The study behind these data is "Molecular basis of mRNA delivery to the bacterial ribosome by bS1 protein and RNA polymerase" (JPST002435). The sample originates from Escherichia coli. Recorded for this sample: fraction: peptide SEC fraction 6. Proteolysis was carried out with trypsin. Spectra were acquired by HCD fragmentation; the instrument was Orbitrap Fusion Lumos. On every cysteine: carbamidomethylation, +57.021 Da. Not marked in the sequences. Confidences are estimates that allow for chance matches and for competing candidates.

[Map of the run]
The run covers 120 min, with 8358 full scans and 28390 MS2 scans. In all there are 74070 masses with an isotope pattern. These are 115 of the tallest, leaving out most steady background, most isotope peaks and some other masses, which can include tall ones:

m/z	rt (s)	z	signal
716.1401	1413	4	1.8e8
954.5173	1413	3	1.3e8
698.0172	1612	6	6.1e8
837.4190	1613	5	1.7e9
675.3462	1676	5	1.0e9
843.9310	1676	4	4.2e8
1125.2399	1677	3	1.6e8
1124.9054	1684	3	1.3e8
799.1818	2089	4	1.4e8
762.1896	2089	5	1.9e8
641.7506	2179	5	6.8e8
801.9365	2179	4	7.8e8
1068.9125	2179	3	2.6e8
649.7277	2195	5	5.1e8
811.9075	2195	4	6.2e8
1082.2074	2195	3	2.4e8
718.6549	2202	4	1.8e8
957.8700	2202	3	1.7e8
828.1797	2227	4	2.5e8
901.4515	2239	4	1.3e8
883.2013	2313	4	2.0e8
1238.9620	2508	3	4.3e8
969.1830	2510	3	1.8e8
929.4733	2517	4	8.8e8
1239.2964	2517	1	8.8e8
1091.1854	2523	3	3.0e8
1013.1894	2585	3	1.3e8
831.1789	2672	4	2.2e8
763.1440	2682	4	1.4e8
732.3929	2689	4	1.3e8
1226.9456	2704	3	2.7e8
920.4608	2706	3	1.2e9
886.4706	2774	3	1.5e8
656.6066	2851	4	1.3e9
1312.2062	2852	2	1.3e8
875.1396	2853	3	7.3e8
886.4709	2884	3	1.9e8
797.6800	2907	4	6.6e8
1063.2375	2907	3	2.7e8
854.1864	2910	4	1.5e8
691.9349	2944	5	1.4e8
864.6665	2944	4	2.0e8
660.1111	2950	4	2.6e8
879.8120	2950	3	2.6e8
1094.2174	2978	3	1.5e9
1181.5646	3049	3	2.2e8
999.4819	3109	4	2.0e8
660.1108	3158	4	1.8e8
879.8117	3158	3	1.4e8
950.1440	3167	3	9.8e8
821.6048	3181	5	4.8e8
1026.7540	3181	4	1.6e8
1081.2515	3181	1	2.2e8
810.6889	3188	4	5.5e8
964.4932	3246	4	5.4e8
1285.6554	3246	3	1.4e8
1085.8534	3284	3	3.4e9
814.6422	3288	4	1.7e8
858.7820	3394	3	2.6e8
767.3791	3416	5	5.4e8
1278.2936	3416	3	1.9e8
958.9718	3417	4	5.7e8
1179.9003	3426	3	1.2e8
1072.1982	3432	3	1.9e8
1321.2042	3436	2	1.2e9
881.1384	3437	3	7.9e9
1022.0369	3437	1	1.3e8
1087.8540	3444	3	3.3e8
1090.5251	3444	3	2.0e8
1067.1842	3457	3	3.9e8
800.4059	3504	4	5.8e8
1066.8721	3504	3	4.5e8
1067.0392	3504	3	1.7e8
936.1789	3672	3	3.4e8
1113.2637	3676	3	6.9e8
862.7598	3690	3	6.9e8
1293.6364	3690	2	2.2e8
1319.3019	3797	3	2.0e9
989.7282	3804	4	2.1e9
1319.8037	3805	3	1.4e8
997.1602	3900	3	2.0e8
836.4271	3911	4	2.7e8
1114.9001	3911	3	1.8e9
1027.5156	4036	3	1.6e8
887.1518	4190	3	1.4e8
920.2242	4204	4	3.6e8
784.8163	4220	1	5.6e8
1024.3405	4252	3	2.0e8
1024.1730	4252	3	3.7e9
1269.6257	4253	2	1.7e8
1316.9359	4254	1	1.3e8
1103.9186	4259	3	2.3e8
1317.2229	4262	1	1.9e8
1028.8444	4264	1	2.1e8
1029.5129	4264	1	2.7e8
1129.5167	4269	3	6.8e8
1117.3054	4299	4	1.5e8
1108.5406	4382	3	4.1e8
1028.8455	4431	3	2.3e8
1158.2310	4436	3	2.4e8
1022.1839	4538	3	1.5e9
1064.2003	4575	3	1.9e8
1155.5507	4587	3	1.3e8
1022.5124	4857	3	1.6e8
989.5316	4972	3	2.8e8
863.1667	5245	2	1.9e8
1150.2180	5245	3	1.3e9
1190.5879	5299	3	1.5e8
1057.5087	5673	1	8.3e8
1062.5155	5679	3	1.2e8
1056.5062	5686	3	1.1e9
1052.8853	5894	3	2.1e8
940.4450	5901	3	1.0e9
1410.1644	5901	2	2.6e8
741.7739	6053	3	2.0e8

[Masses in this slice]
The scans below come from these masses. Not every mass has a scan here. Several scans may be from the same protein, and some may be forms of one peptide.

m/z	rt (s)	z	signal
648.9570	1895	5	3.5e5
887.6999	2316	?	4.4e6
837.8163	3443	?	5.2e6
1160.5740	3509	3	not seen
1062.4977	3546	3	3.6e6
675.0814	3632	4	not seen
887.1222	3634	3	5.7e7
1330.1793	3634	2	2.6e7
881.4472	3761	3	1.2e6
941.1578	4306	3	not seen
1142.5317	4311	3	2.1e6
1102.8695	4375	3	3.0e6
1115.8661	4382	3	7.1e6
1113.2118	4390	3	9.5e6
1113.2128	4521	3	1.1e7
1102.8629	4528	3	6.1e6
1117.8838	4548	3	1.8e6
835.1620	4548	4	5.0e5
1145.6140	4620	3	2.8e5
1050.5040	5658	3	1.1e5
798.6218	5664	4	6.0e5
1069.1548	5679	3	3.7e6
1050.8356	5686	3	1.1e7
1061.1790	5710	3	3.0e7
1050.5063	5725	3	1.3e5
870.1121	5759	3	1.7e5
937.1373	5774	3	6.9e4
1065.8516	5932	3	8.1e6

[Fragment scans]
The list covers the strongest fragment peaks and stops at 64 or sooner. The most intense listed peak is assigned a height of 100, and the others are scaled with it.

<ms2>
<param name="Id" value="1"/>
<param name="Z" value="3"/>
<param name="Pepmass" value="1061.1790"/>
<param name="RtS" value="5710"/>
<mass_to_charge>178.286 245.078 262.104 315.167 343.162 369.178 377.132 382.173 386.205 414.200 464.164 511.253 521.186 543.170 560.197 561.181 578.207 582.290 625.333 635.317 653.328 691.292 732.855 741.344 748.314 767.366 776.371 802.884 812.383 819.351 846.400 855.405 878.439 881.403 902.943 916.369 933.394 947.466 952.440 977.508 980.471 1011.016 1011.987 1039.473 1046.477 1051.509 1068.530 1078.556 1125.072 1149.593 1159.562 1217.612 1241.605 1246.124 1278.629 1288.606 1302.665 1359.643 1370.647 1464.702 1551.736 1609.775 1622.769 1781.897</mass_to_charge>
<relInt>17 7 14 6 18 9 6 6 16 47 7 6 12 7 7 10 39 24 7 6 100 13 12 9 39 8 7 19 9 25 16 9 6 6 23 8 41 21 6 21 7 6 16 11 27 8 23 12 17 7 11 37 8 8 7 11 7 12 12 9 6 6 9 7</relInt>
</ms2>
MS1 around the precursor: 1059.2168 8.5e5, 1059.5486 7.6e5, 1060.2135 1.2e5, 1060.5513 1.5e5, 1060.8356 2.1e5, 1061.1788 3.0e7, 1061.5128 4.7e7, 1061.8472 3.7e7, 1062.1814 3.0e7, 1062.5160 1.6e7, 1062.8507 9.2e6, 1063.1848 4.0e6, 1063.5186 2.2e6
Proposed sequence: AAGE(me)APAAPQVTAEDASASLAELLNAGLGGSDNE, probable, 85%; or something else, outside chance, 15%
Source protein: DNA-directed RNA polymerase subunit beta' (rpoC, P0A8T8)
Peak identities: y2-17 (245.078), y2 (262.104), a4 (315.167), b4 (343.162), int. GE(me)AP (369.178), y3 (377.132), a5 (386.205), b5 (414.200), y4 (464.164), b6 (511.253), y5 (521.186), y6-18 (560.197), y6-17 (561.181), y6 (578.207), b7 (582.290), a8 (625.333), b8-18 (635.317), b8 (653.328), y7 (691.292), y8 (748.314), y9 (819.351), b10 (878.439), y10-17 (916.369), y10 (933.394), b11 (977.508), y11 (1046.477), b12 (1078.556), b13 (1149.593), y12 (1159.562), b14 (1278.629), y13 (1288.606), y14 (1359.643), b16 (1464.702), b17 (1551.736), b18 (1622.769)

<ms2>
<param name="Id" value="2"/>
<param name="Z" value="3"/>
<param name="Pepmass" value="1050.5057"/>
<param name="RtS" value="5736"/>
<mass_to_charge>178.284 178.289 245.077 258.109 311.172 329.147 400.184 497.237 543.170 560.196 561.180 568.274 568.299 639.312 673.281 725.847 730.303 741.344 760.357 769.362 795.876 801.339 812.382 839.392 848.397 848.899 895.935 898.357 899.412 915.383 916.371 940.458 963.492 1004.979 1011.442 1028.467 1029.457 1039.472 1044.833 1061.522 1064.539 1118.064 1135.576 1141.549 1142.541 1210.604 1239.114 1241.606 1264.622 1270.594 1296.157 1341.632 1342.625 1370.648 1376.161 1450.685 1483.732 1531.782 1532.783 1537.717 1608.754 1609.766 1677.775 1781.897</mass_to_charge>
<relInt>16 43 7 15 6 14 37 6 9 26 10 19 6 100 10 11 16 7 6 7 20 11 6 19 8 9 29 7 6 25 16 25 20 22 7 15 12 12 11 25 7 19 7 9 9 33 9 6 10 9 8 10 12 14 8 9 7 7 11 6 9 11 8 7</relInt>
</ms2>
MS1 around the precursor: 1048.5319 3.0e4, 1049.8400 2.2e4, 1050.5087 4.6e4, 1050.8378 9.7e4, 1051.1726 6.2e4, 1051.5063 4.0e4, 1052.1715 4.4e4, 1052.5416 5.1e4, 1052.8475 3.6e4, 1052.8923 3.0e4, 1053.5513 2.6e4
Proposed sequence: AAGEAPAAPQVTAEDASASLAELLNAGLGGSD(-h2o)NE, uncertain, 45%; or AAGEAPAAPQVTAEDASASLAELLNAGLGGS(-h2o)DNE, uncertain, 40%; or something else, outside chance, 15%
Localization is not certain.
Source protein: DNA-directed RNA polymerase subunit beta' (rpoC, P0A8T8)
Peak identities (first sequence): y2-17 (245.077), int. AGE (258.109), int. APAA (311.172), b4 (329.147), b5 (400.184), b6 (497.237), y6-17 (543.170), y6 (560.196), b7 (568.274), b8 (639.312), y7 (673.281), y8 (730.303), y9 (801.339), y10-17 (898.357), y10 (915.383), b11 (963.492), y11-17 (1011.442), y11 (1028.467), precursor-17^3 (1044.833), b12 (1064.539), b13 (1135.576), y12 (1141.549), b14 (1264.622), y13 (1270.594), y14 (1341.632), y14 13C (1342.625), b16 (1450.685), b17 (1537.717), b18 (1608.754), b18 13C (1609.766), b19-18 (1677.775)

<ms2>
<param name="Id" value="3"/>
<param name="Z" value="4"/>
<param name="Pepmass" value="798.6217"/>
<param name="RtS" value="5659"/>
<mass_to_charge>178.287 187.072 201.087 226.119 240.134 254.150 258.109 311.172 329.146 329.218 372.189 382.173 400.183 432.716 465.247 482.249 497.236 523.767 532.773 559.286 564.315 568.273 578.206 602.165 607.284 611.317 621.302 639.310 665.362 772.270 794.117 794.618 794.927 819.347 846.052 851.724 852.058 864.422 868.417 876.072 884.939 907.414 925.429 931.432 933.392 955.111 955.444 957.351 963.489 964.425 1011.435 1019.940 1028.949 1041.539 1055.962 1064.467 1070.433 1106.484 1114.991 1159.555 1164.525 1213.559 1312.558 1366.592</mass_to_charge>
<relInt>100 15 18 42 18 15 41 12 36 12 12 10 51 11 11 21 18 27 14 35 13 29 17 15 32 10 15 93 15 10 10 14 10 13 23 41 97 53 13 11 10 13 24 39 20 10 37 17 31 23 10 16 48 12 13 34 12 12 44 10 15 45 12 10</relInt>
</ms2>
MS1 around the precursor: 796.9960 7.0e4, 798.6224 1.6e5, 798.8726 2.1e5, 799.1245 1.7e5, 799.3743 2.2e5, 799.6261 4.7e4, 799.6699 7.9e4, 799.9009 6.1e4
Proposed sequence: AAGEAPAAPQVTAEDASASLAELLNAGLGGSDNE and an aluminium ion in place of three protons (+23.958 Da), position not fixed by the fragments, uncertain, 40%; or something else, uncertain, 60%
Source protein: DNA-directed RNA polymerase subunit beta' (rpoC, P0A8T8), if the peptide is right
Peak identities: int. APA (240.134), int. AGE (258.109), int. APAA (311.172), b4 (329.146), a5 (372.189), b5-18 (382.173), b5 (400.183), int. PAAPQ (465.247), b6 (497.236), int. PAAPQV (564.315), b7 (568.273), y6 (602.165), a8 (611.317), b8-18 (621.302), b8 (639.310), y8 (772.270), precursor-18^4 (794.117), b10 (864.422), y10 (957.351), b11 (963.489), y11 (1070.433), y13 (1312.558)

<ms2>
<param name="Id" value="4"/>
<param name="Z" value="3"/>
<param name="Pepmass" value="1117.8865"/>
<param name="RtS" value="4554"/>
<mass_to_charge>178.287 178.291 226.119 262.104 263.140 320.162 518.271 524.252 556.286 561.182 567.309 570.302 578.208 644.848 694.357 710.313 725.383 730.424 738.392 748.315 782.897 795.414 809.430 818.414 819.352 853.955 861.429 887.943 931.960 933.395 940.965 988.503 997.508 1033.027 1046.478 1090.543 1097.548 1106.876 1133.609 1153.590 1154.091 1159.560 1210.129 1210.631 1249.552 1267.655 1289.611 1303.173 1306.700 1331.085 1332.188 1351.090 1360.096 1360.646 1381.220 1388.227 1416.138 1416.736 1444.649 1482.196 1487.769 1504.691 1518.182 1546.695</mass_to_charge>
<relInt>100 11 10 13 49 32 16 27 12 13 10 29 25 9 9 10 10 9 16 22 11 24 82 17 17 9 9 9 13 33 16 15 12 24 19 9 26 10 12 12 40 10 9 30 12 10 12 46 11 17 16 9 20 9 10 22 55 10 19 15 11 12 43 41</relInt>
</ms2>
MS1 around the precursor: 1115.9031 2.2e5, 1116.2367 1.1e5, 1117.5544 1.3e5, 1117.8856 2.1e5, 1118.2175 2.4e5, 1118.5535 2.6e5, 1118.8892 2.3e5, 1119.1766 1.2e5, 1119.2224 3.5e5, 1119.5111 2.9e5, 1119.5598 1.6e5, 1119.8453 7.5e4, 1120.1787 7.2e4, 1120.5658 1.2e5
Proposed sequence: RAAGE(me)APAAPQVTAE(me)DASASLAELLNAGLGGSDNE, outside chance, 15%; or RAAGE(me)APAAPQVTAED(me)ASASLAELLNAGLGGSDNE, outside chance, 5%; or R(me)AAGEAPAAPQVTAE(me)DASASLAELLNAGLGGSDNE, outside chance, 5%; or something else, favoured, 75%
Localization is not certain.
Source protein: DNA-directed RNA polymerase subunit beta' (rpoC, P0A8T8), if the peptide is right
Peak identities (first sequence): y2 (262.104), y6-17 (561.182), b12^2 (567.309), b6 (570.302), y6 (578.208), b8 (738.392), y8 (748.315), b9 (809.430), y9 (819.352), b18^2 (861.429), b19-18^2 (887.943), y10 (933.395), y11 (1046.478), b12 (1133.609), b24^2 (1153.590), y12 (1159.560), b25^2 (1210.129)

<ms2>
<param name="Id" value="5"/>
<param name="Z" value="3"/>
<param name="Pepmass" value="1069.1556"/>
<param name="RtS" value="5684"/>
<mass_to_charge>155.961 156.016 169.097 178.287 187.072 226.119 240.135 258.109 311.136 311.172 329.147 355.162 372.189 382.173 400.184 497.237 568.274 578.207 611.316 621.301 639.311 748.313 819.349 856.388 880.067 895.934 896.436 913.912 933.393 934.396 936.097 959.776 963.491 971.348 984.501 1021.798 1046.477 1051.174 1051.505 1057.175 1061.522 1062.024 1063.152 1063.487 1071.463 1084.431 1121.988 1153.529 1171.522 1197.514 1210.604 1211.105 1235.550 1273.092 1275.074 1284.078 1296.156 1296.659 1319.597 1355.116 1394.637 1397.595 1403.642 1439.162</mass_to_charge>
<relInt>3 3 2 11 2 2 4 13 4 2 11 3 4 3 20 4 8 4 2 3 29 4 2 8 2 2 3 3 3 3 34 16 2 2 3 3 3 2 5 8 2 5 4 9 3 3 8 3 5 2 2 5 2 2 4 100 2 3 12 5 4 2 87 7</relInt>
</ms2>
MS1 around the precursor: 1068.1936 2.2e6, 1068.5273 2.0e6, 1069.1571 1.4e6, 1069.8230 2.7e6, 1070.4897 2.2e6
Proposed sequence: AAGEAPAAPQVTAEDASASLAELLNAGLGGSDNE + a calcium ion in place of two protons (+37.947 Da) (site open), uncertain, 40%; or something else, uncertain, 60%
Source protein: DNA-directed RNA polymerase subunit beta' (rpoC, P0A8T8), if the peptide is right
Peak identities: int. APA (240.135), int. AGE (258.109), b4-18 (311.136), int. APAA (311.172), b4 (329.147), int. GEAP (355.162), a5 (372.189), b5-18 (382.173), b5 (400.184), b6 (497.237), b7 (568.274), y6 (578.207), a8 (611.316), b8-18 (621.301), b8 (639.311), y8 (748.313), y9 (819.349), y10 (933.393), y10 13C (934.396), b11 (963.491), y32^3 (1021.798), y11 (1046.477), precursor-18^3 (1063.152), precursor-17^3 (1063.487), y14 (1397.595)

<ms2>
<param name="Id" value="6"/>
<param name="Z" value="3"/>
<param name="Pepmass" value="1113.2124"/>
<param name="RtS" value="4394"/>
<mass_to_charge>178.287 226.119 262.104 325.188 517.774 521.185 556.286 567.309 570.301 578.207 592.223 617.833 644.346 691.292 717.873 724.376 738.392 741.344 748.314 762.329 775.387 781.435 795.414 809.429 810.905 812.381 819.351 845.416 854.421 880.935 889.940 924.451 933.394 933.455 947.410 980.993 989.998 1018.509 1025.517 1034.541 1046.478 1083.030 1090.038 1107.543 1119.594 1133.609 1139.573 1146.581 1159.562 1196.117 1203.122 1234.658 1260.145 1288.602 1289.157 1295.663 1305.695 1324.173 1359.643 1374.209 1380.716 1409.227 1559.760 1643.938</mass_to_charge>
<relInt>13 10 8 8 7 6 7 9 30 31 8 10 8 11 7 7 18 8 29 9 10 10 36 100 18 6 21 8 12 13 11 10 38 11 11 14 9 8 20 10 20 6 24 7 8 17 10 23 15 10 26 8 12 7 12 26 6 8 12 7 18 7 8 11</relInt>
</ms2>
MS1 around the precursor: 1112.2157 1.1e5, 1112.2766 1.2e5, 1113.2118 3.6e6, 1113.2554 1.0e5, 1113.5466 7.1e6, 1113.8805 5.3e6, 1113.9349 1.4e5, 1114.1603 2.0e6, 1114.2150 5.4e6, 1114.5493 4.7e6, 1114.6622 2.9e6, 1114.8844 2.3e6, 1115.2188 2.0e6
Relative to scan 1, the neutral mass is about 156.10 Da heavier. The peaks in common include scan 1's y7, y8, y9, y10, y11, y12, y13 and y14. Shifted by that mass: scan 1's b5 to 570.301 (b6 here), b7 to 738.392 (b8 here), b8 to 809.429 (b9 here), b10 to 1034.541 (b11 here), b11 to 1133.609 (b12 here).
Proposed sequence: RAAGE(me)APAAPQVTAEDASASLAELLNAGLGGSDNE, uncertain, 55%; or R(me)AAGEAPAAPQVTAEDASASLAELLNAGLGGSDNE, outside chance, 25%; or something else, outside chance, 20%
Localization is not certain.
Source protein: DNA-directed RNA polymerase subunit beta' (rpoC, P0A8T8)
Peak identities (first sequence): int. PQ (226.119), y2 (262.104), int. PQV (325.188), b11^2 (517.774), y5 (521.185), b12^2 (567.309), b6 (570.301), y6 (578.207), b13^2 (617.833), b14-18^2 (644.346), y7 (691.292), b15^2 (717.873), b8 (738.392), y8 (748.314), b16^2 (775.387), a9 (781.435), b9 (809.429), b17^2 (810.905), y9 (819.351), b18-18^2 (845.416), b18^2 (854.421), b19-18^2 (880.935), b19^2 (889.940), b20-18^2 (924.451), y10 (933.394), b20^2 (933.455), b21-18^2 (980.993), b21^2 (989.998), b22^2 (1025.517), b11 (1034.541), y11 (1046.478), b23^2 (1090.038), precursor-17^3 (1107.543), b12 (1133.609), b24^2 (1146.581), y12 (1159.562), b25^2 (1203.122), b13 (1234.658), b26^2 (1260.145), y13 (1288.602), b27^2 (1295.663), b14 (1305.695), b28^2 (1324.173), y14 (1359.643), b29^2 (1380.716), b30^2 (1409.227), y16 (1559.760)

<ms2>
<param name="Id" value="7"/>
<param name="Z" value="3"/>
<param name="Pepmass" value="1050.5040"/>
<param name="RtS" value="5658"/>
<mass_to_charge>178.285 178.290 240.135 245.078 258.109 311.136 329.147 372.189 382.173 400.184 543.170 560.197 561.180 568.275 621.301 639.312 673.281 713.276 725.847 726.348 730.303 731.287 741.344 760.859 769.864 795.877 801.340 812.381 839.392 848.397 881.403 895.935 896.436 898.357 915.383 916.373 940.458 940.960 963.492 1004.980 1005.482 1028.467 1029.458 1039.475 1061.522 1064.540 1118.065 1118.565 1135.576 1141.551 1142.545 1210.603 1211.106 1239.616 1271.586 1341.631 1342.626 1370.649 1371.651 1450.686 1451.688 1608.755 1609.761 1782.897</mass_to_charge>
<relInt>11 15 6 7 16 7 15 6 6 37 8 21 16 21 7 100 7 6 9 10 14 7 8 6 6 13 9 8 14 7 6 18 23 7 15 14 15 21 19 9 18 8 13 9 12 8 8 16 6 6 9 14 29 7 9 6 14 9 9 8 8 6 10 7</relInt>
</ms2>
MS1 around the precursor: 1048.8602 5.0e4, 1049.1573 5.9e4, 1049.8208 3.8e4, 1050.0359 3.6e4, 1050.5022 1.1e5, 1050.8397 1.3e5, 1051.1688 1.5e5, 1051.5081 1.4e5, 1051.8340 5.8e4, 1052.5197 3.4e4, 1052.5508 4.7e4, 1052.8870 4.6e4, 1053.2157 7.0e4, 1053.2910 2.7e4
Proposed sequence: AAGEAPAAPQVTAEDASASLAELLNAGLGGSD(-h2o)NE, uncertain, 45%; or AAGEAPAAPQVTAEDASASLAELLNAGLGGS(-h2o)DNE, uncertain, 40%; or something else, outside chance, 15%
Localization is not certain.
Source protein: DNA-directed RNA polymerase subunit beta' (rpoC, P0A8T8)
Peak identities (first sequence): int. APA (240.135), y2-17 (245.078), int. AGE (258.109), b4-18 (311.136), b4 (329.147), a5 (372.189), b5-18 (382.173), b5 (400.184), y6-17 (543.170), y6 (560.197), b7 (568.275), b8-18 (621.301), b8 (639.312), y7 (673.281), y8-17 (713.276), y8 (730.303), y9 (801.340), y10-17 (898.357), y10 (915.383), b11 (963.492), y11 (1028.467), b12 (1064.540), b13 (1135.576), y12 (1141.551), y14 (1341.631), b16 (1450.686), b16 13C (1451.688), b18 (1608.755), b18 13C (1609.761)

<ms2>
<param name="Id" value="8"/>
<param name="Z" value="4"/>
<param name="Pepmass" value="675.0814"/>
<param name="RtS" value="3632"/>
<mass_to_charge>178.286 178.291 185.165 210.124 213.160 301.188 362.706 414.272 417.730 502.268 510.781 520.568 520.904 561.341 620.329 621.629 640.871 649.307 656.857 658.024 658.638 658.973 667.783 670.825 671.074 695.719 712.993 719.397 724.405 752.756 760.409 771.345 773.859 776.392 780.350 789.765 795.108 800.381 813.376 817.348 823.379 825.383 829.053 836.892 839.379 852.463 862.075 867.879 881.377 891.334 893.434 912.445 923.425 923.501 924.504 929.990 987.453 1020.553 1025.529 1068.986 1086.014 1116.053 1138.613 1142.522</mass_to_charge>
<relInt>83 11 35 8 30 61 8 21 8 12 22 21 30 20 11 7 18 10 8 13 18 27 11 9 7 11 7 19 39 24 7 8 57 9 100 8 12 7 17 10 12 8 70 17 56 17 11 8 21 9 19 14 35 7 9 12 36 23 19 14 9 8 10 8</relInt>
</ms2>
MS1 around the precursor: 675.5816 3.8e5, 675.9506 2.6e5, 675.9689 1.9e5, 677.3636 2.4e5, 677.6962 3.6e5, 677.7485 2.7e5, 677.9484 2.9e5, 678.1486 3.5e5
Proposed sequence: IVDAQGNDVLIPGTDMPAQYFLPGK plus a calcium ion in place of two protons (+37.947 Da), site not determined, probable, 90%
Source protein: DNA-directed RNA polymerase subunit beta' (rpoC, P0A8T8)
Peak identities: a2 (185.165), b2 (213.160), y3 (301.188), y6^2 (362.706), y4 (414.272), y9-17^2 (502.268), y9^2 (510.781), y5 (561.341), precursor-17^4 (670.825), precursor-17^4 13C (671.074), y6 (724.405), y14-18^2 (771.345), y14^2 (780.350), b8 (813.376), y15^2 (836.892), y7 (852.463), y16^2 (893.434), b9 (912.445), y8 (923.501), y9 (1020.553), b10 (1025.529), y20^2 (1086.014), b11 (1138.613)

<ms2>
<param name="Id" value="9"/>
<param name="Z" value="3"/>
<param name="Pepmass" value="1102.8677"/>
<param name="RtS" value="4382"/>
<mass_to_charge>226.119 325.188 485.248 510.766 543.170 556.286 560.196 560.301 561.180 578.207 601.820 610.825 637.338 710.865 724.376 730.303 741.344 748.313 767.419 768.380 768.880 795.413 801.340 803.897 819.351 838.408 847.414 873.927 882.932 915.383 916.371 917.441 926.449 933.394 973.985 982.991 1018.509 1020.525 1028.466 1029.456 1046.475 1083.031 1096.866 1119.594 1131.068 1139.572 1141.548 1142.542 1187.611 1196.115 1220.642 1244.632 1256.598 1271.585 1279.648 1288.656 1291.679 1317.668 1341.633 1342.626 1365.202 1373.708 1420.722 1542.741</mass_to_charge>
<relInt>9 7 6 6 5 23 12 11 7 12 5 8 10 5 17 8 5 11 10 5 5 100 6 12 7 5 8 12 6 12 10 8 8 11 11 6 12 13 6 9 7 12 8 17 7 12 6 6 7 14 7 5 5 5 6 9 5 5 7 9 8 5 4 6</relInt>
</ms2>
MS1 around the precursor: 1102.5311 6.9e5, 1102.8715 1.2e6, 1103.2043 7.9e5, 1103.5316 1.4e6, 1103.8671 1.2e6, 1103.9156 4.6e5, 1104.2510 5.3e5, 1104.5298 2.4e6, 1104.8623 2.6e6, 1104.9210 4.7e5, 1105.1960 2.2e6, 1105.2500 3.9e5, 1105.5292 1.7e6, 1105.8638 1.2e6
Compared with scan 1, this peptide measures about 125.07 Da heavier. Recurring here: scan 1's y6, y8 and y9.
Proposed sequence: RAAGEAPAAPQVTAEDASASLAELLN(-nh3)AGLGGSDNE, uncertain, 60%; or something else, uncertain, 40%
Source protein: DNA-directed RNA polymerase subunit beta' (rpoC, P0A8T8), if the peptide is right
Peak identities: int. PQ (226.119), int. PQV (325.188), b5 (485.248), b11^2 (510.766), b6 (556.286), y6-18 (560.196), b12^2 (560.301), y6-17 (561.180), y6 (578.207), b13-18^2 (601.820), b13^2 (610.825), b14-18^2 (637.338), b15^2 (710.865), b8 (724.376), y8-18 (730.303), y8 (748.313), a9 (767.419), b16^2 (768.380), b16^2 13C (768.880), b9 (795.413), y9-18 (801.340), b17^2 (803.897), y9 (819.351), b18-18^2 (838.408), b18^2 (847.414), b19-18^2 (873.927), b19^2 (882.932), y10 (916.371), b20-18^2 (917.441), b20^2 (926.449), b21-18^2 (973.985), b21^2 (982.991), b22^2 (1018.509), b11 (1020.525), y11 (1029.456), b23^2 (1083.031), precursor-18^3 (1096.866), b12 (1119.594), b24-17^2 (1131.068), b24^2 (1139.572), y12 (1142.542), b25-17^2 (1187.611), b25^2 (1196.115), b13 (1220.642), b26^2 (1244.632), y13 (1271.585), b14 (1291.679), y14 (1342.626), b29^2 (1365.202), b15 (1420.722), y16 (1542.741)

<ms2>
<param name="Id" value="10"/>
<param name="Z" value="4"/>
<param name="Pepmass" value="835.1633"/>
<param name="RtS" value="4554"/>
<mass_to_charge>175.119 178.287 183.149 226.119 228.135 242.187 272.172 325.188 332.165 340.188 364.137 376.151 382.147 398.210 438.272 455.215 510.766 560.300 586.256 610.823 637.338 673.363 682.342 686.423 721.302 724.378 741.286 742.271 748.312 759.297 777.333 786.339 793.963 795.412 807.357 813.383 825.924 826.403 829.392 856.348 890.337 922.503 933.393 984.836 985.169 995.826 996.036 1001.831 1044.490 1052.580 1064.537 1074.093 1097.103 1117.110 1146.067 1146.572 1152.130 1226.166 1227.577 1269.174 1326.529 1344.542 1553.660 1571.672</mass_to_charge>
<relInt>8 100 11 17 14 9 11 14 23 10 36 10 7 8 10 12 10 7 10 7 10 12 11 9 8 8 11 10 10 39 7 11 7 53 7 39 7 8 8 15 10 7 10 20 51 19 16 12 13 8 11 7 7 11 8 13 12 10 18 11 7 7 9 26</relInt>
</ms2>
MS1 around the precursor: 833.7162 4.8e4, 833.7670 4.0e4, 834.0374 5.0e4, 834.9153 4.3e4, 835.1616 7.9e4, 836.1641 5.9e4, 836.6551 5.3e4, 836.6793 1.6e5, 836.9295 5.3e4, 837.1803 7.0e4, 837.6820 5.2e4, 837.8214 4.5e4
Proposed sequence: RAAGEAPAAPQVTAE(me)DASASLAELLNAGLGGSDNE, outside chance, 15%; or RAAGEAPAAPQVTAEDASASLAE(me)LLNAGLGGSDNE, outside chance, 15%; or RAAGEAPAAPQVTAED(me)ASASLAELLNAGLGGSDNE, outside chance, 5%; or something else, favoured, 65%
Localization is not certain.
Source protein: DNA-directed RNA polymerase subunit beta' (rpoC, P0A8T8), if the peptide is right
Peak identities (first sequence): b9^2 (398.210), b11^2 (510.766), b12^2 (560.300), b13^2 (610.823), b14-18^2 (637.338), b8 (724.378), y8 (748.312), b9 (795.412), y10 (933.393), b24^2 (1146.572)

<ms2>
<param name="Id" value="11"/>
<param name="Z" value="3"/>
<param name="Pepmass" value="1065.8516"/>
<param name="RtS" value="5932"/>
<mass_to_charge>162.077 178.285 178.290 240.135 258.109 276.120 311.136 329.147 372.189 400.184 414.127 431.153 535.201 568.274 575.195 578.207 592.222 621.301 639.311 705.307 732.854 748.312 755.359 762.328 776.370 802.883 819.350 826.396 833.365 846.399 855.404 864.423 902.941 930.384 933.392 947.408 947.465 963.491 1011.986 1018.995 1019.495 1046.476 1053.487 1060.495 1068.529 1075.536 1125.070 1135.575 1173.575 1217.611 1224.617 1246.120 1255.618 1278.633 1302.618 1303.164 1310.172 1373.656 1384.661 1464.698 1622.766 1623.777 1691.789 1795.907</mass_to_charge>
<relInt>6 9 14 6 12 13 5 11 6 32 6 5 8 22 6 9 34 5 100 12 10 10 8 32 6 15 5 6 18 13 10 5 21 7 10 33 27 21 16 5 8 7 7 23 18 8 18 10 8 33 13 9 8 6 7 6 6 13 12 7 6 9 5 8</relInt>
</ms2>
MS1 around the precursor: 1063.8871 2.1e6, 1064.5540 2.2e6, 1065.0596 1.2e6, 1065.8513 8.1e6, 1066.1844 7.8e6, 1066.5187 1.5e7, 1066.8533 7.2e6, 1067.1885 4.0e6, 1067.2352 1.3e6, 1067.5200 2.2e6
Against scan 1, this peptide measures about 14.02 Da heavier. Recurring here: that scan's b14, b16 and b18. Moved by the same mass: that scan's y2 to 276.120, y5 to 535.201, y6 to 592.222, y7 to 705.307, y8 to 762.328.
Proposed sequence: AAGEAPAAPQVTAE(me)DASASLAELLNAGLGGSDNE(me), probable, 85%; or something else, outside chance, 15%
Source protein: DNA-directed RNA polymerase subunit beta' (rpoC, P0A8T8)
Peak identities: y1 (162.077), int. APA (240.135), y2-18 (258.109), y2 (276.120), b4-18 (311.136), b4 (329.147), a5 (372.189), b5 (400.184), y5 (535.201), b7 (568.274), y6-17 (575.195), y6 (592.222), b8-18 (621.301), b8 (639.311), y7 (705.307), y8 (762.328), y9 (833.365), b10 (864.423), y10-17 (930.384), y10 (947.408), b11 (963.491), y11 (1060.495), b13 (1135.575), y12 (1173.575), b14 (1278.633), y13 (1302.618), y14 (1373.656), b16 (1464.698), b18 (1622.766), b18 13C (1623.777), b19-18 (1691.789)

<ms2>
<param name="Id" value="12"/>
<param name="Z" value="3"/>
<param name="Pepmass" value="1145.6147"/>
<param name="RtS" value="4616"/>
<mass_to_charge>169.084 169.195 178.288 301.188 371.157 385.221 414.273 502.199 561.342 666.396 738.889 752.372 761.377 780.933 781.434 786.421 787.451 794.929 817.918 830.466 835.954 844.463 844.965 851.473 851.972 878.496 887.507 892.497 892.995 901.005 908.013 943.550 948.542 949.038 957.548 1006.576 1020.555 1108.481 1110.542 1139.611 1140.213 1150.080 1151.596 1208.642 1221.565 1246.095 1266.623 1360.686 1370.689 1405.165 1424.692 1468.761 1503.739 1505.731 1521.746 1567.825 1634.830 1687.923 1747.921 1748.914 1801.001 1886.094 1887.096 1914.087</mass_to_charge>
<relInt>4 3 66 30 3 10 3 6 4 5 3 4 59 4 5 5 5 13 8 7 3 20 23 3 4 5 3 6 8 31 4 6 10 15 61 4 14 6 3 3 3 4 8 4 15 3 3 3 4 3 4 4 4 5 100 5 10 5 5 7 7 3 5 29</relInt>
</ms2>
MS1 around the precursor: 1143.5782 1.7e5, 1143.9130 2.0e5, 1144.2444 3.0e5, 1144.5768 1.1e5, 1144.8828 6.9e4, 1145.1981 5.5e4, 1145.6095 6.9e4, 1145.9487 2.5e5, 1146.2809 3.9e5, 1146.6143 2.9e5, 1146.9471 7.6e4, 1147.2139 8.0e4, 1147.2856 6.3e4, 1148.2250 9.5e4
Proposed sequence: DLRPALKIVD(-h2o)AQGNDVLIPGTDMPAQYFLPGK, outside chance, 20%; or DLRPALKIVDAQGND(-h2o)VLIPGTDMPAQYFLPGK, outside chance, 20%; or something else, uncertain, 60%
Localization is not certain.
Source protein: DNA-directed RNA polymerase subunit beta' (rpoC, P0A8T8), if the peptide is right
Peak identities (first sequence): y3 (301.188), int. PGTD (371.157), b3 (385.221), y4 (414.273), int. PGTDM (502.199), y5 (561.342), b6 (666.396), y14-18^2 (752.372), y14^2 (761.377), b15-17^2 (786.421), b15^2 (794.929), y15^2 (817.918), b16-17^2 (835.954), b16^2 (844.463), b16^2 13C (844.965), b17-17^2 (892.497), b17-17^2 13C (892.995), b17^2 (901.005), b18-18^2 (948.542), b18-17^2 (949.038), b18^2 (957.548), y9 (1020.555), precursor-18^3 (1139.611), y10 (1151.596), y11 (1266.623), y13 (1424.692), y28-17^2 (1468.761), y14-18 (1503.739), y14 (1521.746), b29^2 (1567.825), y15 (1634.830), b16 (1687.923), y16 (1747.921), y16 13C (1748.914), b17 (1801.001), a18 (1886.094), a18 13C (1887.096), b18 (1914.087)

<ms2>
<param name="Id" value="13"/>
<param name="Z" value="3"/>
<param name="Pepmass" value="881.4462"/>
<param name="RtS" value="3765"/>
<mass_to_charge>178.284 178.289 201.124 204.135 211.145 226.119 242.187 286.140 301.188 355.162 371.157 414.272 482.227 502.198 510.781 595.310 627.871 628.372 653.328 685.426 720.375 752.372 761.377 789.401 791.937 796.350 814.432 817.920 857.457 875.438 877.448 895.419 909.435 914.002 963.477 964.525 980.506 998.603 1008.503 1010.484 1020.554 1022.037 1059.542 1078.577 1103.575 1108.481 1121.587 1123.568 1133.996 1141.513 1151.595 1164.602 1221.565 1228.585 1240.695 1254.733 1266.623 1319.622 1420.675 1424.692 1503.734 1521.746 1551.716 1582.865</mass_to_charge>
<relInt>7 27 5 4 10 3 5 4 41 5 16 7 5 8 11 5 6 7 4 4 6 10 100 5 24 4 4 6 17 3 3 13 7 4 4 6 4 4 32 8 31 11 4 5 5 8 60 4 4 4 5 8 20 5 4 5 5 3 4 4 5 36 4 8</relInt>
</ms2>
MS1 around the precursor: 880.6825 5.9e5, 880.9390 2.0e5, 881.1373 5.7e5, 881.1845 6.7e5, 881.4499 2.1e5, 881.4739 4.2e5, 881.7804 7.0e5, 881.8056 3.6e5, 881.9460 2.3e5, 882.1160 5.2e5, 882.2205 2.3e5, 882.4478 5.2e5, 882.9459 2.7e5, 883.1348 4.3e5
Proposed sequence: IVDAQGN(-nh3)DVLIPGTDMPAQYFLPGK, outside chance, 30%; or IVDAQ(-nh3)GNDVLIPGTDMPAQYFLPGK, outside chance, 5%; or something else, favoured, 65%
Localization is not certain.
Source protein: DNA-directed RNA polymerase subunit beta' (rpoC, P0A8T8), if the peptide is right
Peak identities (first sequence): y2 (204.135), int. IP (211.145), int. VDA (286.140), y3 (301.188), int. PGTD (371.157), y4 (414.272), int. PGTDM (502.198), y9^2 (510.781), int. PAQYFL (720.375), y14-18^2 (752.372), y14^2 (761.377), b8 (796.350), y15^2 (817.920), precursor-18^3 (875.438), b9 (895.419), a10 (980.506), b10 (1008.503), y9 (1020.554), b11-18 (1103.575), b11 (1121.587), y10 (1151.595), y11 (1266.623), y13 (1424.692), y14-18 (1503.734), y14 (1521.746)

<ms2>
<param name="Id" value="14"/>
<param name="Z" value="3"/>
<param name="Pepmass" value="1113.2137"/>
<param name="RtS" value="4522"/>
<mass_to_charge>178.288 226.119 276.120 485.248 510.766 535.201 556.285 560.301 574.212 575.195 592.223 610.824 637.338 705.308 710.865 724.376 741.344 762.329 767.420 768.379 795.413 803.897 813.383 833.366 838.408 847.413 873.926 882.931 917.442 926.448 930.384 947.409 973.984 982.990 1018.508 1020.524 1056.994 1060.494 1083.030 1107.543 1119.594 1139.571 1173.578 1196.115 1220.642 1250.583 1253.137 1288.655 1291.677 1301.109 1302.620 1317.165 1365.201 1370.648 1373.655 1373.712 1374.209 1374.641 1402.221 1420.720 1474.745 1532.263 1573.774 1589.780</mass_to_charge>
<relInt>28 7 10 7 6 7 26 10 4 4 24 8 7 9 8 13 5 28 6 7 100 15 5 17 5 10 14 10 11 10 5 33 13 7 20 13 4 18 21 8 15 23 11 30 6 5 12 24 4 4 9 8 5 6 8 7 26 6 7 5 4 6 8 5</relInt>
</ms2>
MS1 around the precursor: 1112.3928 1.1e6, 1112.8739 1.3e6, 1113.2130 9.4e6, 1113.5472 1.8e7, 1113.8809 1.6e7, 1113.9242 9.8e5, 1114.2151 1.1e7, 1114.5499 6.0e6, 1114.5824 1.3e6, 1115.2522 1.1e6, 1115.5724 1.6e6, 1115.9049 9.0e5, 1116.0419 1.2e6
Relative to scan 11, this peptide measures about 142.09 Da heavier. Recurring here: that scan's y7, y8, y9, y10, y11, y12, y13 and y14. Shifted by that mass: scan 11's b14 to 1420.720 (b15 here).
Proposed sequence: RAAGEAPAAPQVTAEDASASLAELLNAGLGGSDNE(me), probable, 85%; or something else, outside chance, 15%
Source protein: DNA-directed RNA polymerase subunit beta' (rpoC, P0A8T8)
Peak identities: int. PQ (226.119), y2 (276.120), b5 (485.248), b11^2 (510.766), y5 (535.201), b6 (556.285), b12^2 (560.301), y6-18 (574.212), y6-17 (575.195), y6 (592.223), b13^2 (610.824), b14-18^2 (637.338), y7 (705.308), b15^2 (710.865), b8 (724.376), y8 (762.329), a9 (767.420), b16^2 (768.379), b9 (795.413), b17^2 (803.897), y9 (833.366), b18-18^2 (838.408), b18^2 (847.413), b19-18^2 (873.926), b19^2 (882.931), b20-18^2 (917.442), b20^2 (926.448), y10-17 (930.384), y10 (947.409), b21-18^2 (973.984), b21^2 (982.990), b22^2 (1018.508), b11 (1020.524), y11 (1060.494), b23^2 (1083.030), precursor-17^3 (1107.543), b12 (1119.594), b24^2 (1139.571), y12 (1173.578), b25^2 (1196.115), b13 (1220.642), b26^2 (1253.137), b27^2 (1288.655), b14 (1291.677), y13 (1302.620), b28^2 (1317.165), b29-17^2 (1365.201), y14 (1373.655), b29^2 (1373.712), b30^2 (1402.221), b15 (1420.720), y16 (1573.774)

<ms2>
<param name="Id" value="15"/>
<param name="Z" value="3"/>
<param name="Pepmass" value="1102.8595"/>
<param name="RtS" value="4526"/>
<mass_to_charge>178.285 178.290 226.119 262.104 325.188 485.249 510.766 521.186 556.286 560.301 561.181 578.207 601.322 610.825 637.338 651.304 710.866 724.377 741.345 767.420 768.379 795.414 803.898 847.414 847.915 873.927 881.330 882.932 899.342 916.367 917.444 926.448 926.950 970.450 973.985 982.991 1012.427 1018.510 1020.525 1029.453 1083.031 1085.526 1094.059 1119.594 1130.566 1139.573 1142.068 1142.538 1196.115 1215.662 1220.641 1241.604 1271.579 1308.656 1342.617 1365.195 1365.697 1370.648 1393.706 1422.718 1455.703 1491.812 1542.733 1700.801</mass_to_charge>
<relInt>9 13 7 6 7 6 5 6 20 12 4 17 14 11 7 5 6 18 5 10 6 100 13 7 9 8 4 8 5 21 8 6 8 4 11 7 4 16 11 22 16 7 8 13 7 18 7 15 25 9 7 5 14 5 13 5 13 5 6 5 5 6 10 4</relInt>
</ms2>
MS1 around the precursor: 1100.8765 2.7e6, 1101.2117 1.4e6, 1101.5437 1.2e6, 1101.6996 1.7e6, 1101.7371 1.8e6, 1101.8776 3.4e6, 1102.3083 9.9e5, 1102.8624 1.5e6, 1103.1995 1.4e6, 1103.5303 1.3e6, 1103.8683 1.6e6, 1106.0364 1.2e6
Proposed sequence: RAAGEAPAAPQVTAEDASASLAELLN(-nh3)AGLGGSDNE, uncertain, 40%; or something else, uncertain, 60%
Source protein: DNA-directed RNA polymerase subunit beta' (rpoC, P0A8T8), if the peptide is right
Peak identities: int. PQ (226.119), y2 (262.104), int. PQV (325.188), b5 (485.249), b11^2 (510.766), y5 (521.186), b6 (556.286), b12^2 (560.301), y6-17 (561.181), y6 (578.207), b13^2 (610.825), b14-18^2 (637.338), b15^2 (710.866), b8 (724.377), a9 (767.420), b16^2 (768.379), b9 (795.414), b17^2 (803.898), b18^2 (847.414), b18^2 13C (847.915), b19-18^2 (873.927), b19^2 (882.932), y10-17 (899.342), y10 (916.367), b20-18^2 (917.444), b20^2 (926.448), b20^2 13C (926.950), b21-18^2 (973.985), b21^2 (982.991), y11-17 (1012.427), b22^2 (1018.510), b11 (1020.525), y11 (1029.453), b23^2 (1083.031), b12 (1119.594), b24-18^2 (1130.566), b24^2 (1139.573), y12 (1142.538), b25^2 (1196.115), b13 (1220.641), y13 (1271.579), b28^2 (1308.656), y14 (1342.617), b29^2 (1365.195), b29^2 13C (1365.697), b30^2 (1393.706), y15 (1455.703), y16 (1542.733), y18 (1700.801)

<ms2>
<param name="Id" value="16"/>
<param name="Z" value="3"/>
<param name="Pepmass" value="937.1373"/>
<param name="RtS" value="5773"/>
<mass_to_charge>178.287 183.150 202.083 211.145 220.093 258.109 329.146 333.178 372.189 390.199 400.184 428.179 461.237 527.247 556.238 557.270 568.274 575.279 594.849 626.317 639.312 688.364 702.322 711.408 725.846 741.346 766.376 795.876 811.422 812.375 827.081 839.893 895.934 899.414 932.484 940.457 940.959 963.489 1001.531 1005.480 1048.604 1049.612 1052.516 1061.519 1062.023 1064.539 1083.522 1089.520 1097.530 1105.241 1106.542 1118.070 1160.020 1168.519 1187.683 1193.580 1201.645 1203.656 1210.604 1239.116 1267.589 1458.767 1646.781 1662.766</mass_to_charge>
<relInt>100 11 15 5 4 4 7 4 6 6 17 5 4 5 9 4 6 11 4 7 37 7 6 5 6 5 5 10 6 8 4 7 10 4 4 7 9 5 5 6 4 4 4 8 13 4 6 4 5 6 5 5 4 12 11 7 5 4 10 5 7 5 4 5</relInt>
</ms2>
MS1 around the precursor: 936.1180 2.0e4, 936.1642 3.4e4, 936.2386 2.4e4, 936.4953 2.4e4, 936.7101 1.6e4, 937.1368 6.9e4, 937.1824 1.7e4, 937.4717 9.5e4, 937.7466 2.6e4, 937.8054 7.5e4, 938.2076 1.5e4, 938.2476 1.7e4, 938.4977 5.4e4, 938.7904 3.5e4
Relative to scan 11, the neutral mass is about 386.14 Da lighter. Shared peaks include that scan's b4, b5, b7, b8 and b11.
Proposed sequence: AAGEAPAAPQVTAEDASASLAELLNAGLGGS, probable, 90%
Source protein: DNA-directed RNA polymerase subunit beta' (rpoC, P0A8T8)
Peak identities: y3-18 (202.083), y3 (220.093), int. AGE (258.109), b4 (329.146), y4 (333.178), y5-18 (372.189), y5 (390.199), b5 (400.184), y6 (461.237), y7-18 (557.270), b7 (568.274), y7 (575.279), int. PQVTAE (626.317), b8 (639.312), y8 (688.364), b11 (963.489), y11 (1001.531), b12 (1064.539), y13 (1201.645)

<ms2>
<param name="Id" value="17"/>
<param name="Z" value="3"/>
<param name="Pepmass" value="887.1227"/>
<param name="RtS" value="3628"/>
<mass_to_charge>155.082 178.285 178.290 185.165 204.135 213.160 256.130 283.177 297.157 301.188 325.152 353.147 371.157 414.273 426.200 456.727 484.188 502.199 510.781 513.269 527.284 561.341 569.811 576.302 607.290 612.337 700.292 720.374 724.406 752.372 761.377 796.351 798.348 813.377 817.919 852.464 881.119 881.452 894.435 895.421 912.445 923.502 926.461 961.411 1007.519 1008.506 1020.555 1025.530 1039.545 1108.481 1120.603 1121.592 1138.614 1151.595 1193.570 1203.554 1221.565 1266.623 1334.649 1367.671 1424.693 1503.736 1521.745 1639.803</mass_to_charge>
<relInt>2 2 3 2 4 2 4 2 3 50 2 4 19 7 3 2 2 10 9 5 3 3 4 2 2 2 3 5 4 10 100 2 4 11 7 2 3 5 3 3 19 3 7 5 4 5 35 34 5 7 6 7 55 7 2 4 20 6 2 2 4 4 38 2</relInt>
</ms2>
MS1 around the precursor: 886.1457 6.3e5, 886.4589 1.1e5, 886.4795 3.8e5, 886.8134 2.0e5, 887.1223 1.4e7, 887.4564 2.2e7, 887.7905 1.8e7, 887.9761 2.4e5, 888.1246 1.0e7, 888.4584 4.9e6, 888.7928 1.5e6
Relative to scan 8, this peptide measures about 37.95 Da lighter. Shared peaks include that scan's y3, y4, y5, y6, y7, y8, y9 and y9^2. Shifted by that mass, divided by the ion's charge: that scan's y14^2 to 761.377, y15^2 to 817.919.
Proposed sequence: IVDAQGNDVLIPGTDMPAQYFLPGK, secure, 99%
Source protein: DNA-directed RNA polymerase subunit beta' (rpoC, P0A8T8)
Peak identities: int. PG (155.082), a2 (185.165), y2 (204.135), b2 (213.160), int. PGT (256.130), y3-18 (283.177), int. PAQ (297.157), y3 (301.188), int. PGTD (371.157), y4 (414.273), int. PGTDM (502.199), y9^2 (510.781), b5 (527.284), y5 (561.341), y10^2 (576.302), int. PAQYF (607.290), int. PAQYFL (720.374), y6 (724.406), y14-18^2 (752.372), y14^2 (761.377), b8-17 (796.351), b8 (813.377), y15^2 (817.919), y7 (852.464), precursor-18^3 (881.119), precursor-17^3 (881.452), b9-18 (894.435), b9-17 (895.421), b9 (912.445), y8 (923.502), b10-18 (1007.519), b10-17 (1008.506), y9 (1020.555), b10 (1025.530), b11-18 (1120.603), b11-17 (1121.592), b11 (1138.614), y10 (1151.595), y11 (1266.623), y12 (1367.671), y13 (1424.693), y14-18 (1503.736), y14 (1521.745), b16 (1639.803)

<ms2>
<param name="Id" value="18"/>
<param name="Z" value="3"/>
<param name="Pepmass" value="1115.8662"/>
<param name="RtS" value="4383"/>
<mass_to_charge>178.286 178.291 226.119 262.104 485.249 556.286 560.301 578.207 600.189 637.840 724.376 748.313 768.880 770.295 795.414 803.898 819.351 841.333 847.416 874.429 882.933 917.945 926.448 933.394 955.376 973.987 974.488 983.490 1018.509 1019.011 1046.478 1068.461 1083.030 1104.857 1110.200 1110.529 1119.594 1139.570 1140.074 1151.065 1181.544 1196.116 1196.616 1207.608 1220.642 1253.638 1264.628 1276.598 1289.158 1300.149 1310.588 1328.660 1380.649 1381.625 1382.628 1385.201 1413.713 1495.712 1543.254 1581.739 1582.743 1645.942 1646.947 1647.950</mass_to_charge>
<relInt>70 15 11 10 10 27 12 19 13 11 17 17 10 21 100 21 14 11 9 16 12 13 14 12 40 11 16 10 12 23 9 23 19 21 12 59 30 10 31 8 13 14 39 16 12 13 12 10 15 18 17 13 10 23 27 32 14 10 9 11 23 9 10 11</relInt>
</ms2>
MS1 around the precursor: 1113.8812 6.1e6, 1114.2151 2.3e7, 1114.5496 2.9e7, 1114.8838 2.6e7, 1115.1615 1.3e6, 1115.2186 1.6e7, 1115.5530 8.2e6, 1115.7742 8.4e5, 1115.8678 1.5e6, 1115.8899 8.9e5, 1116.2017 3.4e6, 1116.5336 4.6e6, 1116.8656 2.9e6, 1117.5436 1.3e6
Proposed sequence: no reliable match

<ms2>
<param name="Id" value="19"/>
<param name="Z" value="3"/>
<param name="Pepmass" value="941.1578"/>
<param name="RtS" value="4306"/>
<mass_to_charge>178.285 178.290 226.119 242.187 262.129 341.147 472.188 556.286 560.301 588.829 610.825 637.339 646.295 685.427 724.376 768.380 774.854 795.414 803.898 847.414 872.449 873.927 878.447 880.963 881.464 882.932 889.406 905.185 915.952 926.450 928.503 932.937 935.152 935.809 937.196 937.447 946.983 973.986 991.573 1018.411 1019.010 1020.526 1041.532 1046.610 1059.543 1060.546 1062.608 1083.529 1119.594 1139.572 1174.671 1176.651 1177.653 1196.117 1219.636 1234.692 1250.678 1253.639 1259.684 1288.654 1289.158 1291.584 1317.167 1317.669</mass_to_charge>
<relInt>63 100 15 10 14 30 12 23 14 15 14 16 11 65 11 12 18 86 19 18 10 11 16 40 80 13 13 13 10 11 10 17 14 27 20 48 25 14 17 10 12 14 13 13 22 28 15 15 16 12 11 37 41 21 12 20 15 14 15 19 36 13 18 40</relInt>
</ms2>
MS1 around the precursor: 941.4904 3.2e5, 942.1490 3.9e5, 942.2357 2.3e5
Relative to scan 14, this peptide measures about 516.17 Da lighter. Shared peaks include scan 14's b17^2, b18^2, b19^2, b20^2, b24^2, b25^2, b27^2 and b28^2.
Proposed sequence: RAAGEAPAAPQVTAEDASASLAELLNAGLG, probable, 90%
Source protein: DNA-directed RNA polymerase subunit beta' (rpoC, P0A8T8)
Peak identities: b6 (556.286), b12^2 (560.301), b13^2 (610.825), b14-18^2 (637.339), b8 (724.376), b16^2 (768.380), b9 (795.414), b17^2 (803.898), b18^2 (847.414), b19-18^2 (873.927), b19^2 (882.932), b20^2 (926.450), precursor-18^3 (935.152), b21-18^2 (973.986), b11 (1020.526), b12 (1119.594), b24^2 (1139.572), b25^2 (1196.117), b27^2 (1288.654), b27^2 13C (1289.158), b28^2 (1317.167), b28^2 13C (1317.669)

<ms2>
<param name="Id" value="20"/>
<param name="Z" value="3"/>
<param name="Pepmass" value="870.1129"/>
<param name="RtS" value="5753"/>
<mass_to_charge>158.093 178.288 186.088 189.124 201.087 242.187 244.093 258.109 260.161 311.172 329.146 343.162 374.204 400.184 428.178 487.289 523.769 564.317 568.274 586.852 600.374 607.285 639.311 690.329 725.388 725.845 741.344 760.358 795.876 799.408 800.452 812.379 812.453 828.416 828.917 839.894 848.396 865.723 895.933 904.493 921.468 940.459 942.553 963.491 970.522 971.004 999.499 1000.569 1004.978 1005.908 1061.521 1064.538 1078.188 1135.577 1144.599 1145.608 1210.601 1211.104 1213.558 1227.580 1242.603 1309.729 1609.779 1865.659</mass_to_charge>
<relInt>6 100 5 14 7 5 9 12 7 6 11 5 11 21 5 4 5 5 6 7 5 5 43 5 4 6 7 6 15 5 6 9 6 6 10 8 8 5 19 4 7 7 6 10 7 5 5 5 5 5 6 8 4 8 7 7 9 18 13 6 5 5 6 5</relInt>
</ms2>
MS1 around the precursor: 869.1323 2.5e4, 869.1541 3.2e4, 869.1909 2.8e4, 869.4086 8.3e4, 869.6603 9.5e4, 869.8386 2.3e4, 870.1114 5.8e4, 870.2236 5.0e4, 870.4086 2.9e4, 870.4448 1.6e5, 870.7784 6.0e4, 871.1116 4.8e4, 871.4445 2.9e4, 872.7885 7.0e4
Compared with scan 16, this peptide measures about 201.07 Da lighter. The peaks in common include scan 16's b4, b5, b7, b8, b11 and b12. Moved by the same mass: scan 16's y5 to 189.124 (y2 here), y6 to 260.161 (y3 here), y7 to 374.204 (y4 here), y8 to 487.289 (y5 here), y11 to 800.452 (y8 here).
Proposed sequence: AAGEAPAAPQVTAEDASASLAELLNAGL, secure, 99%
Source protein: DNA-directed RNA polymerase subunit beta' (rpoC, P0A8T8)
Peak identities: y2 (189.124), int. AGE (258.109), y3 (260.161), int. APAA (311.172), b4 (329.146), y4 (374.204), b5 (400.184), y5 (487.289), int. PAAPQV (564.317), b7 (568.274), y6 (600.374), b8 (639.311), y8 (800.452), b11 (963.491), y10 (1000.569), b12 (1064.538), b13 (1135.577)

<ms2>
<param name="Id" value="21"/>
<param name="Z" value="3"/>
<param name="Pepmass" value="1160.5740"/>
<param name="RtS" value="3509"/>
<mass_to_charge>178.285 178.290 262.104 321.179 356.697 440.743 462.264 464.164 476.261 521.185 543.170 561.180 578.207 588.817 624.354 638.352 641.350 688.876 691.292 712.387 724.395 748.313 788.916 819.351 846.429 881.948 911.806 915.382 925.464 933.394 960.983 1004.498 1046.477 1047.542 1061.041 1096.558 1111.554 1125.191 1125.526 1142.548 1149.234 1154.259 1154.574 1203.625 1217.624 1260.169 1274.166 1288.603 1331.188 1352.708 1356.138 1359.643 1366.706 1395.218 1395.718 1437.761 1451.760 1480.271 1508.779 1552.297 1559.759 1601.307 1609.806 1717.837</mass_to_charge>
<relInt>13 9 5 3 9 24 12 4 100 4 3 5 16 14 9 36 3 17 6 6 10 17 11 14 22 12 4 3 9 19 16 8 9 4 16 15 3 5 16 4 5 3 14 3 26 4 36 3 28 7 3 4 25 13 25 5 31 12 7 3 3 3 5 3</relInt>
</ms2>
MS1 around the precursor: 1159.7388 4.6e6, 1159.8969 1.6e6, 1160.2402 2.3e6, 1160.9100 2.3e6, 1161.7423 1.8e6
Relative to scan 1, this peptide measures about 298.18 Da heavier. Recurring here: that scan's y6, y7, y8, y9, y10, y11, y13 and y14. Shifted by that mass: scan 1's b4 to 641.350 (b6 here), b5 to 712.387 (b7 here).
Proposed sequence: RRAAGEAPAAPQVTAEDASASLAELLNAGLGGSDNE, secure, 99%
Source protein: DNA-directed RNA polymerase subunit beta' (rpoC, P0A8T8)
Peak identities: y2 (262.104), b6^2 (321.179), b7^2 (356.697), b9^2 (440.743), y4 (464.164), b10^2 (476.261), y5 (521.185), y6-17 (561.180), y6 (578.207), b12^2 (588.817), b13^2 (638.352), b6 (641.350), b14^2 (688.876), y7 (691.292), b7 (712.387), b15^2 (724.395), y8 (748.313), b16^2 (788.916), y9 (819.351), b17^2 (846.429), b18^2 (881.948), y10-18 (915.382), b19^2 (925.464), y10 (933.394), b20^2 (960.983), b21^2 (1004.498), y11 (1046.477), b22^2 (1061.041), b23^2 (1096.558), precursor-18^3 (1154.574), b25^2 (1217.624), b26^2 (1274.166), y13 (1288.603), b27^2 (1331.188), y14 (1359.643), b28^2 (1366.706), b29^2 (1395.218), b29^2 13C (1395.718), b30^2 (1451.760), b31^2 (1480.271), b32^2 (1508.779), b33^2 (1552.297), y16 (1559.759), b34-17^2 (1601.307), b34^2 (1609.806), y18 (1717.837)

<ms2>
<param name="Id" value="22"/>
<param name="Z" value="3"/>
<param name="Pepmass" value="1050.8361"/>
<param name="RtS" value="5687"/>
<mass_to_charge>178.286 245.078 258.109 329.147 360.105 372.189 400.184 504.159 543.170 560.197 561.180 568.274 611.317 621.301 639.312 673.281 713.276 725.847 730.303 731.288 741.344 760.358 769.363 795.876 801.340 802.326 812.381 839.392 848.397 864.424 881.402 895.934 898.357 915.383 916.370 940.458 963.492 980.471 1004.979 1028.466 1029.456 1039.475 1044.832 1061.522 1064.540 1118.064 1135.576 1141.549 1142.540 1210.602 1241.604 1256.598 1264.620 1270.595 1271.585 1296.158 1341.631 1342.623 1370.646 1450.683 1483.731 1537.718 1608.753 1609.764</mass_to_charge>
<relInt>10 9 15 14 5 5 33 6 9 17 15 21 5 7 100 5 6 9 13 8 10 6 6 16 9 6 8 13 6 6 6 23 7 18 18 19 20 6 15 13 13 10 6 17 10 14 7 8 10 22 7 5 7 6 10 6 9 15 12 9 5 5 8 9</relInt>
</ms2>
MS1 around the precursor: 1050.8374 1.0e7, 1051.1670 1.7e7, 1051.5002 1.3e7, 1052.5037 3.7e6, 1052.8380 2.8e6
Compared with scan 11, the neutral mass is about 45.05 Da lighter. Recurring here: scan 11's b4, b5, b7, b8, b10, b11 and b13.
Proposed sequence: AAGEAPAAPQVTAEDASASLAELLNAGLGGSDN(-nh3)E, favoured, 70%; or something else, outside chance, 30%
Source protein: DNA-directed RNA polymerase subunit beta' (rpoC, P0A8T8), if the peptide is right
Peak identities: y2 (245.078), int. AGE (258.109), b4 (329.147), y3 (360.105), a5 (372.189), b5 (400.184), y5 (504.159), y6-18 (543.170), y6 (561.180), b7 (568.274), a8 (611.317), b8-18 (621.301), b8 (639.312), y8-18 (713.276), y8 (731.288), y9 (802.326), b10 (864.424), y10-18 (898.357), y10 (916.370), b11 (963.492), y11 (1029.456), precursor-18^3 (1044.832), b12 (1064.540), b13 (1135.576), y12 (1142.540), b14 (1264.620), y13 (1271.585), y14 (1342.623), b16 (1450.683), b17 (1537.718), b18 (1608.753), b18 13C (1609.764)

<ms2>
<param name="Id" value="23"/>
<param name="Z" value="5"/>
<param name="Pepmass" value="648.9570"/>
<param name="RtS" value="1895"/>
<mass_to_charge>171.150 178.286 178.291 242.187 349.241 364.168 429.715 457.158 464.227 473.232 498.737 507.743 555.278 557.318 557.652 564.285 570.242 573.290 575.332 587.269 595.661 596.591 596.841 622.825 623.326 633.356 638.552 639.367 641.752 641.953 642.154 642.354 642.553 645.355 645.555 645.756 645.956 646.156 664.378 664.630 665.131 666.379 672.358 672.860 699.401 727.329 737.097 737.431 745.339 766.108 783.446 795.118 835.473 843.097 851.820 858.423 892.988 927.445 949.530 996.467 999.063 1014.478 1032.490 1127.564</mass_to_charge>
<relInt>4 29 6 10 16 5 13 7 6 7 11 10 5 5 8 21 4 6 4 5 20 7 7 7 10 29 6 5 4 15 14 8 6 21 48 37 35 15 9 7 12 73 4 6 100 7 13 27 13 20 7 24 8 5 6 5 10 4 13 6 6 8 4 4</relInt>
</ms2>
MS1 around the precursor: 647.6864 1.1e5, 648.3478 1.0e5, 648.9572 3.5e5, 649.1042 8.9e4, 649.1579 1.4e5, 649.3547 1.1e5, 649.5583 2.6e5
Proposed sequence: QTDELTGLSSLVVLDSAERTAGGKDLRPALK, probable, 90%
Source protein: DNA-directed RNA polymerase subunit beta' (rpoC, P0A8T8)
Peak identities: y2-18 (242.187), y6^2 (349.241), b4-17 (457.158), y16^3 (557.318), y16^3 13C (557.652), b5-17 (570.242), b5 (587.269), y17^3 (595.661), y18^3 (633.356), precursor-18^5 (645.355), precursor-17^5 (645.555), precursor-17^5 13C (645.756), precursor-17^5 13C2 (645.956), precursor-17^5 13C3 (646.156), y19^3 (666.379), y20^3 (699.401), b7-18 (727.329), y21^3 (737.097), y21^3 13C (737.431), b7 (745.339), y22^3 (766.108), y15-17^2 (783.446), y23^3 (795.118), y16^2 (835.473), y25^3 (851.820), b8 (858.423), y17^2 (892.988), b9-18 (927.445), y18^2 (949.530), y19^2 (999.063), b10-18 (1014.478), b10 (1032.490), b11-18 (1127.564)

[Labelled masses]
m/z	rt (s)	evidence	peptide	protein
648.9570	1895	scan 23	QTDELTGLSSLVVLDSAERTAGGKDLRPALK	rpoC
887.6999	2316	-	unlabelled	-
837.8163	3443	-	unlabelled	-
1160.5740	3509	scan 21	RRAAGEAPAAPQVTAEDASASLAELLNAGLGGSDNE	rpoC
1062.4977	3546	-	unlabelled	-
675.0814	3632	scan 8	IVDAQGNDVLIPGTDMPAQYFLPGK, carrying a calcium ion in place of two protons (+37.947 Da) at an undetermined site	rpoC
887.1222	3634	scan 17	IVDAQGNDVLIPGTDMPAQYFLPGK	rpoC
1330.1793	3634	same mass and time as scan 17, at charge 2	IVDAQGNDVLIPGTDMPAQYFLPGK	rpoC
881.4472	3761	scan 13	IVDAQGN(-nh3)DVLIPGTDMPAQYFLPGK (only a guess)	rpoC, if the peptide is right
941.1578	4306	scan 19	RAAGEAPAAPQVTAEDASASLAELLNAGLG	rpoC
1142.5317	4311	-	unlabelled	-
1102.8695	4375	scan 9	RAAGEAPAAPQVTAEDASASLAELLN(-nh3)AGLGGSDNE (uncertain)	rpoC, if the peptide is right
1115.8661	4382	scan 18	unlabelled	-
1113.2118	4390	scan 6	RAAGE(me)APAAPQVTAEDASASLAELLNAGLGGSDNE (site uncertain)	rpoC
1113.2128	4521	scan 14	RAAGEAPAAPQVTAEDASASLAELLNAGLGGSDNE(me)	rpoC
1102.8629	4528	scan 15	RAAGEAPAAPQVTAEDASASLAELLN(-nh3)AGLGGSDNE (only a guess)	rpoC, if the peptide is right
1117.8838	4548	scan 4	RAAGE(me)APAAPQVTAE(me)DASASLAELLNAGLGGSDNE (only a guess)	rpoC, if the peptide is right
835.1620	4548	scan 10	RAAGEAPAAPQVTAE(me)DASASLAELLNAGLGGSDNE (only a guess)	rpoC, if the peptide is right
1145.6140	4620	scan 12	DLRPALKIVD(-h2o)AQGNDVLIPGTDMPAQYFLPGK (only a guess)	rpoC, if the peptide is right
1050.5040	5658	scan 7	AAGEAPAAPQVTAEDASASLAELLNAGLGGSD(-h2o)NE (site uncertain)	rpoC
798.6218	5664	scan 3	AAGEAPAAPQVTAEDASASLAELLNAGLGGSDNE and an aluminium ion in place of three protons (+23.958 Da), position not fixed by the fragments (only a guess)	rpoC, if the peptide is right
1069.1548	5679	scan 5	AAGEAPAAPQVTAEDASASLAELLNAGLGGSDNE + a calcium ion in place of two protons (+37.947 Da) (site open) (only a guess)	rpoC, if the peptide is right
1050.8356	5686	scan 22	AAGEAPAAPQVTAEDASASLAELLNAGLGGSDN(-nh3)E (uncertain)	rpoC, if the peptide is right
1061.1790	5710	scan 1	AAGE(me)APAAPQVTAEDASASLAELLNAGLGGSDNE	rpoC
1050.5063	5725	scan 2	AAGEAPAAPQVTAEDASASLAELLNAGLGGSD(-h2o)NE (site uncertain)	rpoC
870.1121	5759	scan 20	AAGEAPAAPQVTAEDASASLAELLNAGL	rpoC
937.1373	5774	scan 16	AAGEAPAAPQVTAEDASASLAELLNAGLGGS	rpoC
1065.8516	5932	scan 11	AAGEAPAAPQVTAE(me)DASASLAELLNAGLGGSDNE(me)	rpoC

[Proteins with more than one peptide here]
- Scans 1, 2, 6, 7, 8, 11, 14, 16, 17, 19, 20, 21 and 23: 8 peptides of DNA-directed RNA polymerase subunit beta' (rpoC, P0A8T8). These scans cover residues 1049-1104 and 1372-1407 of its 1407 residues. Scans 3, 4, 5, 9, 10, 12, 13, 15 and 22 may belong here too.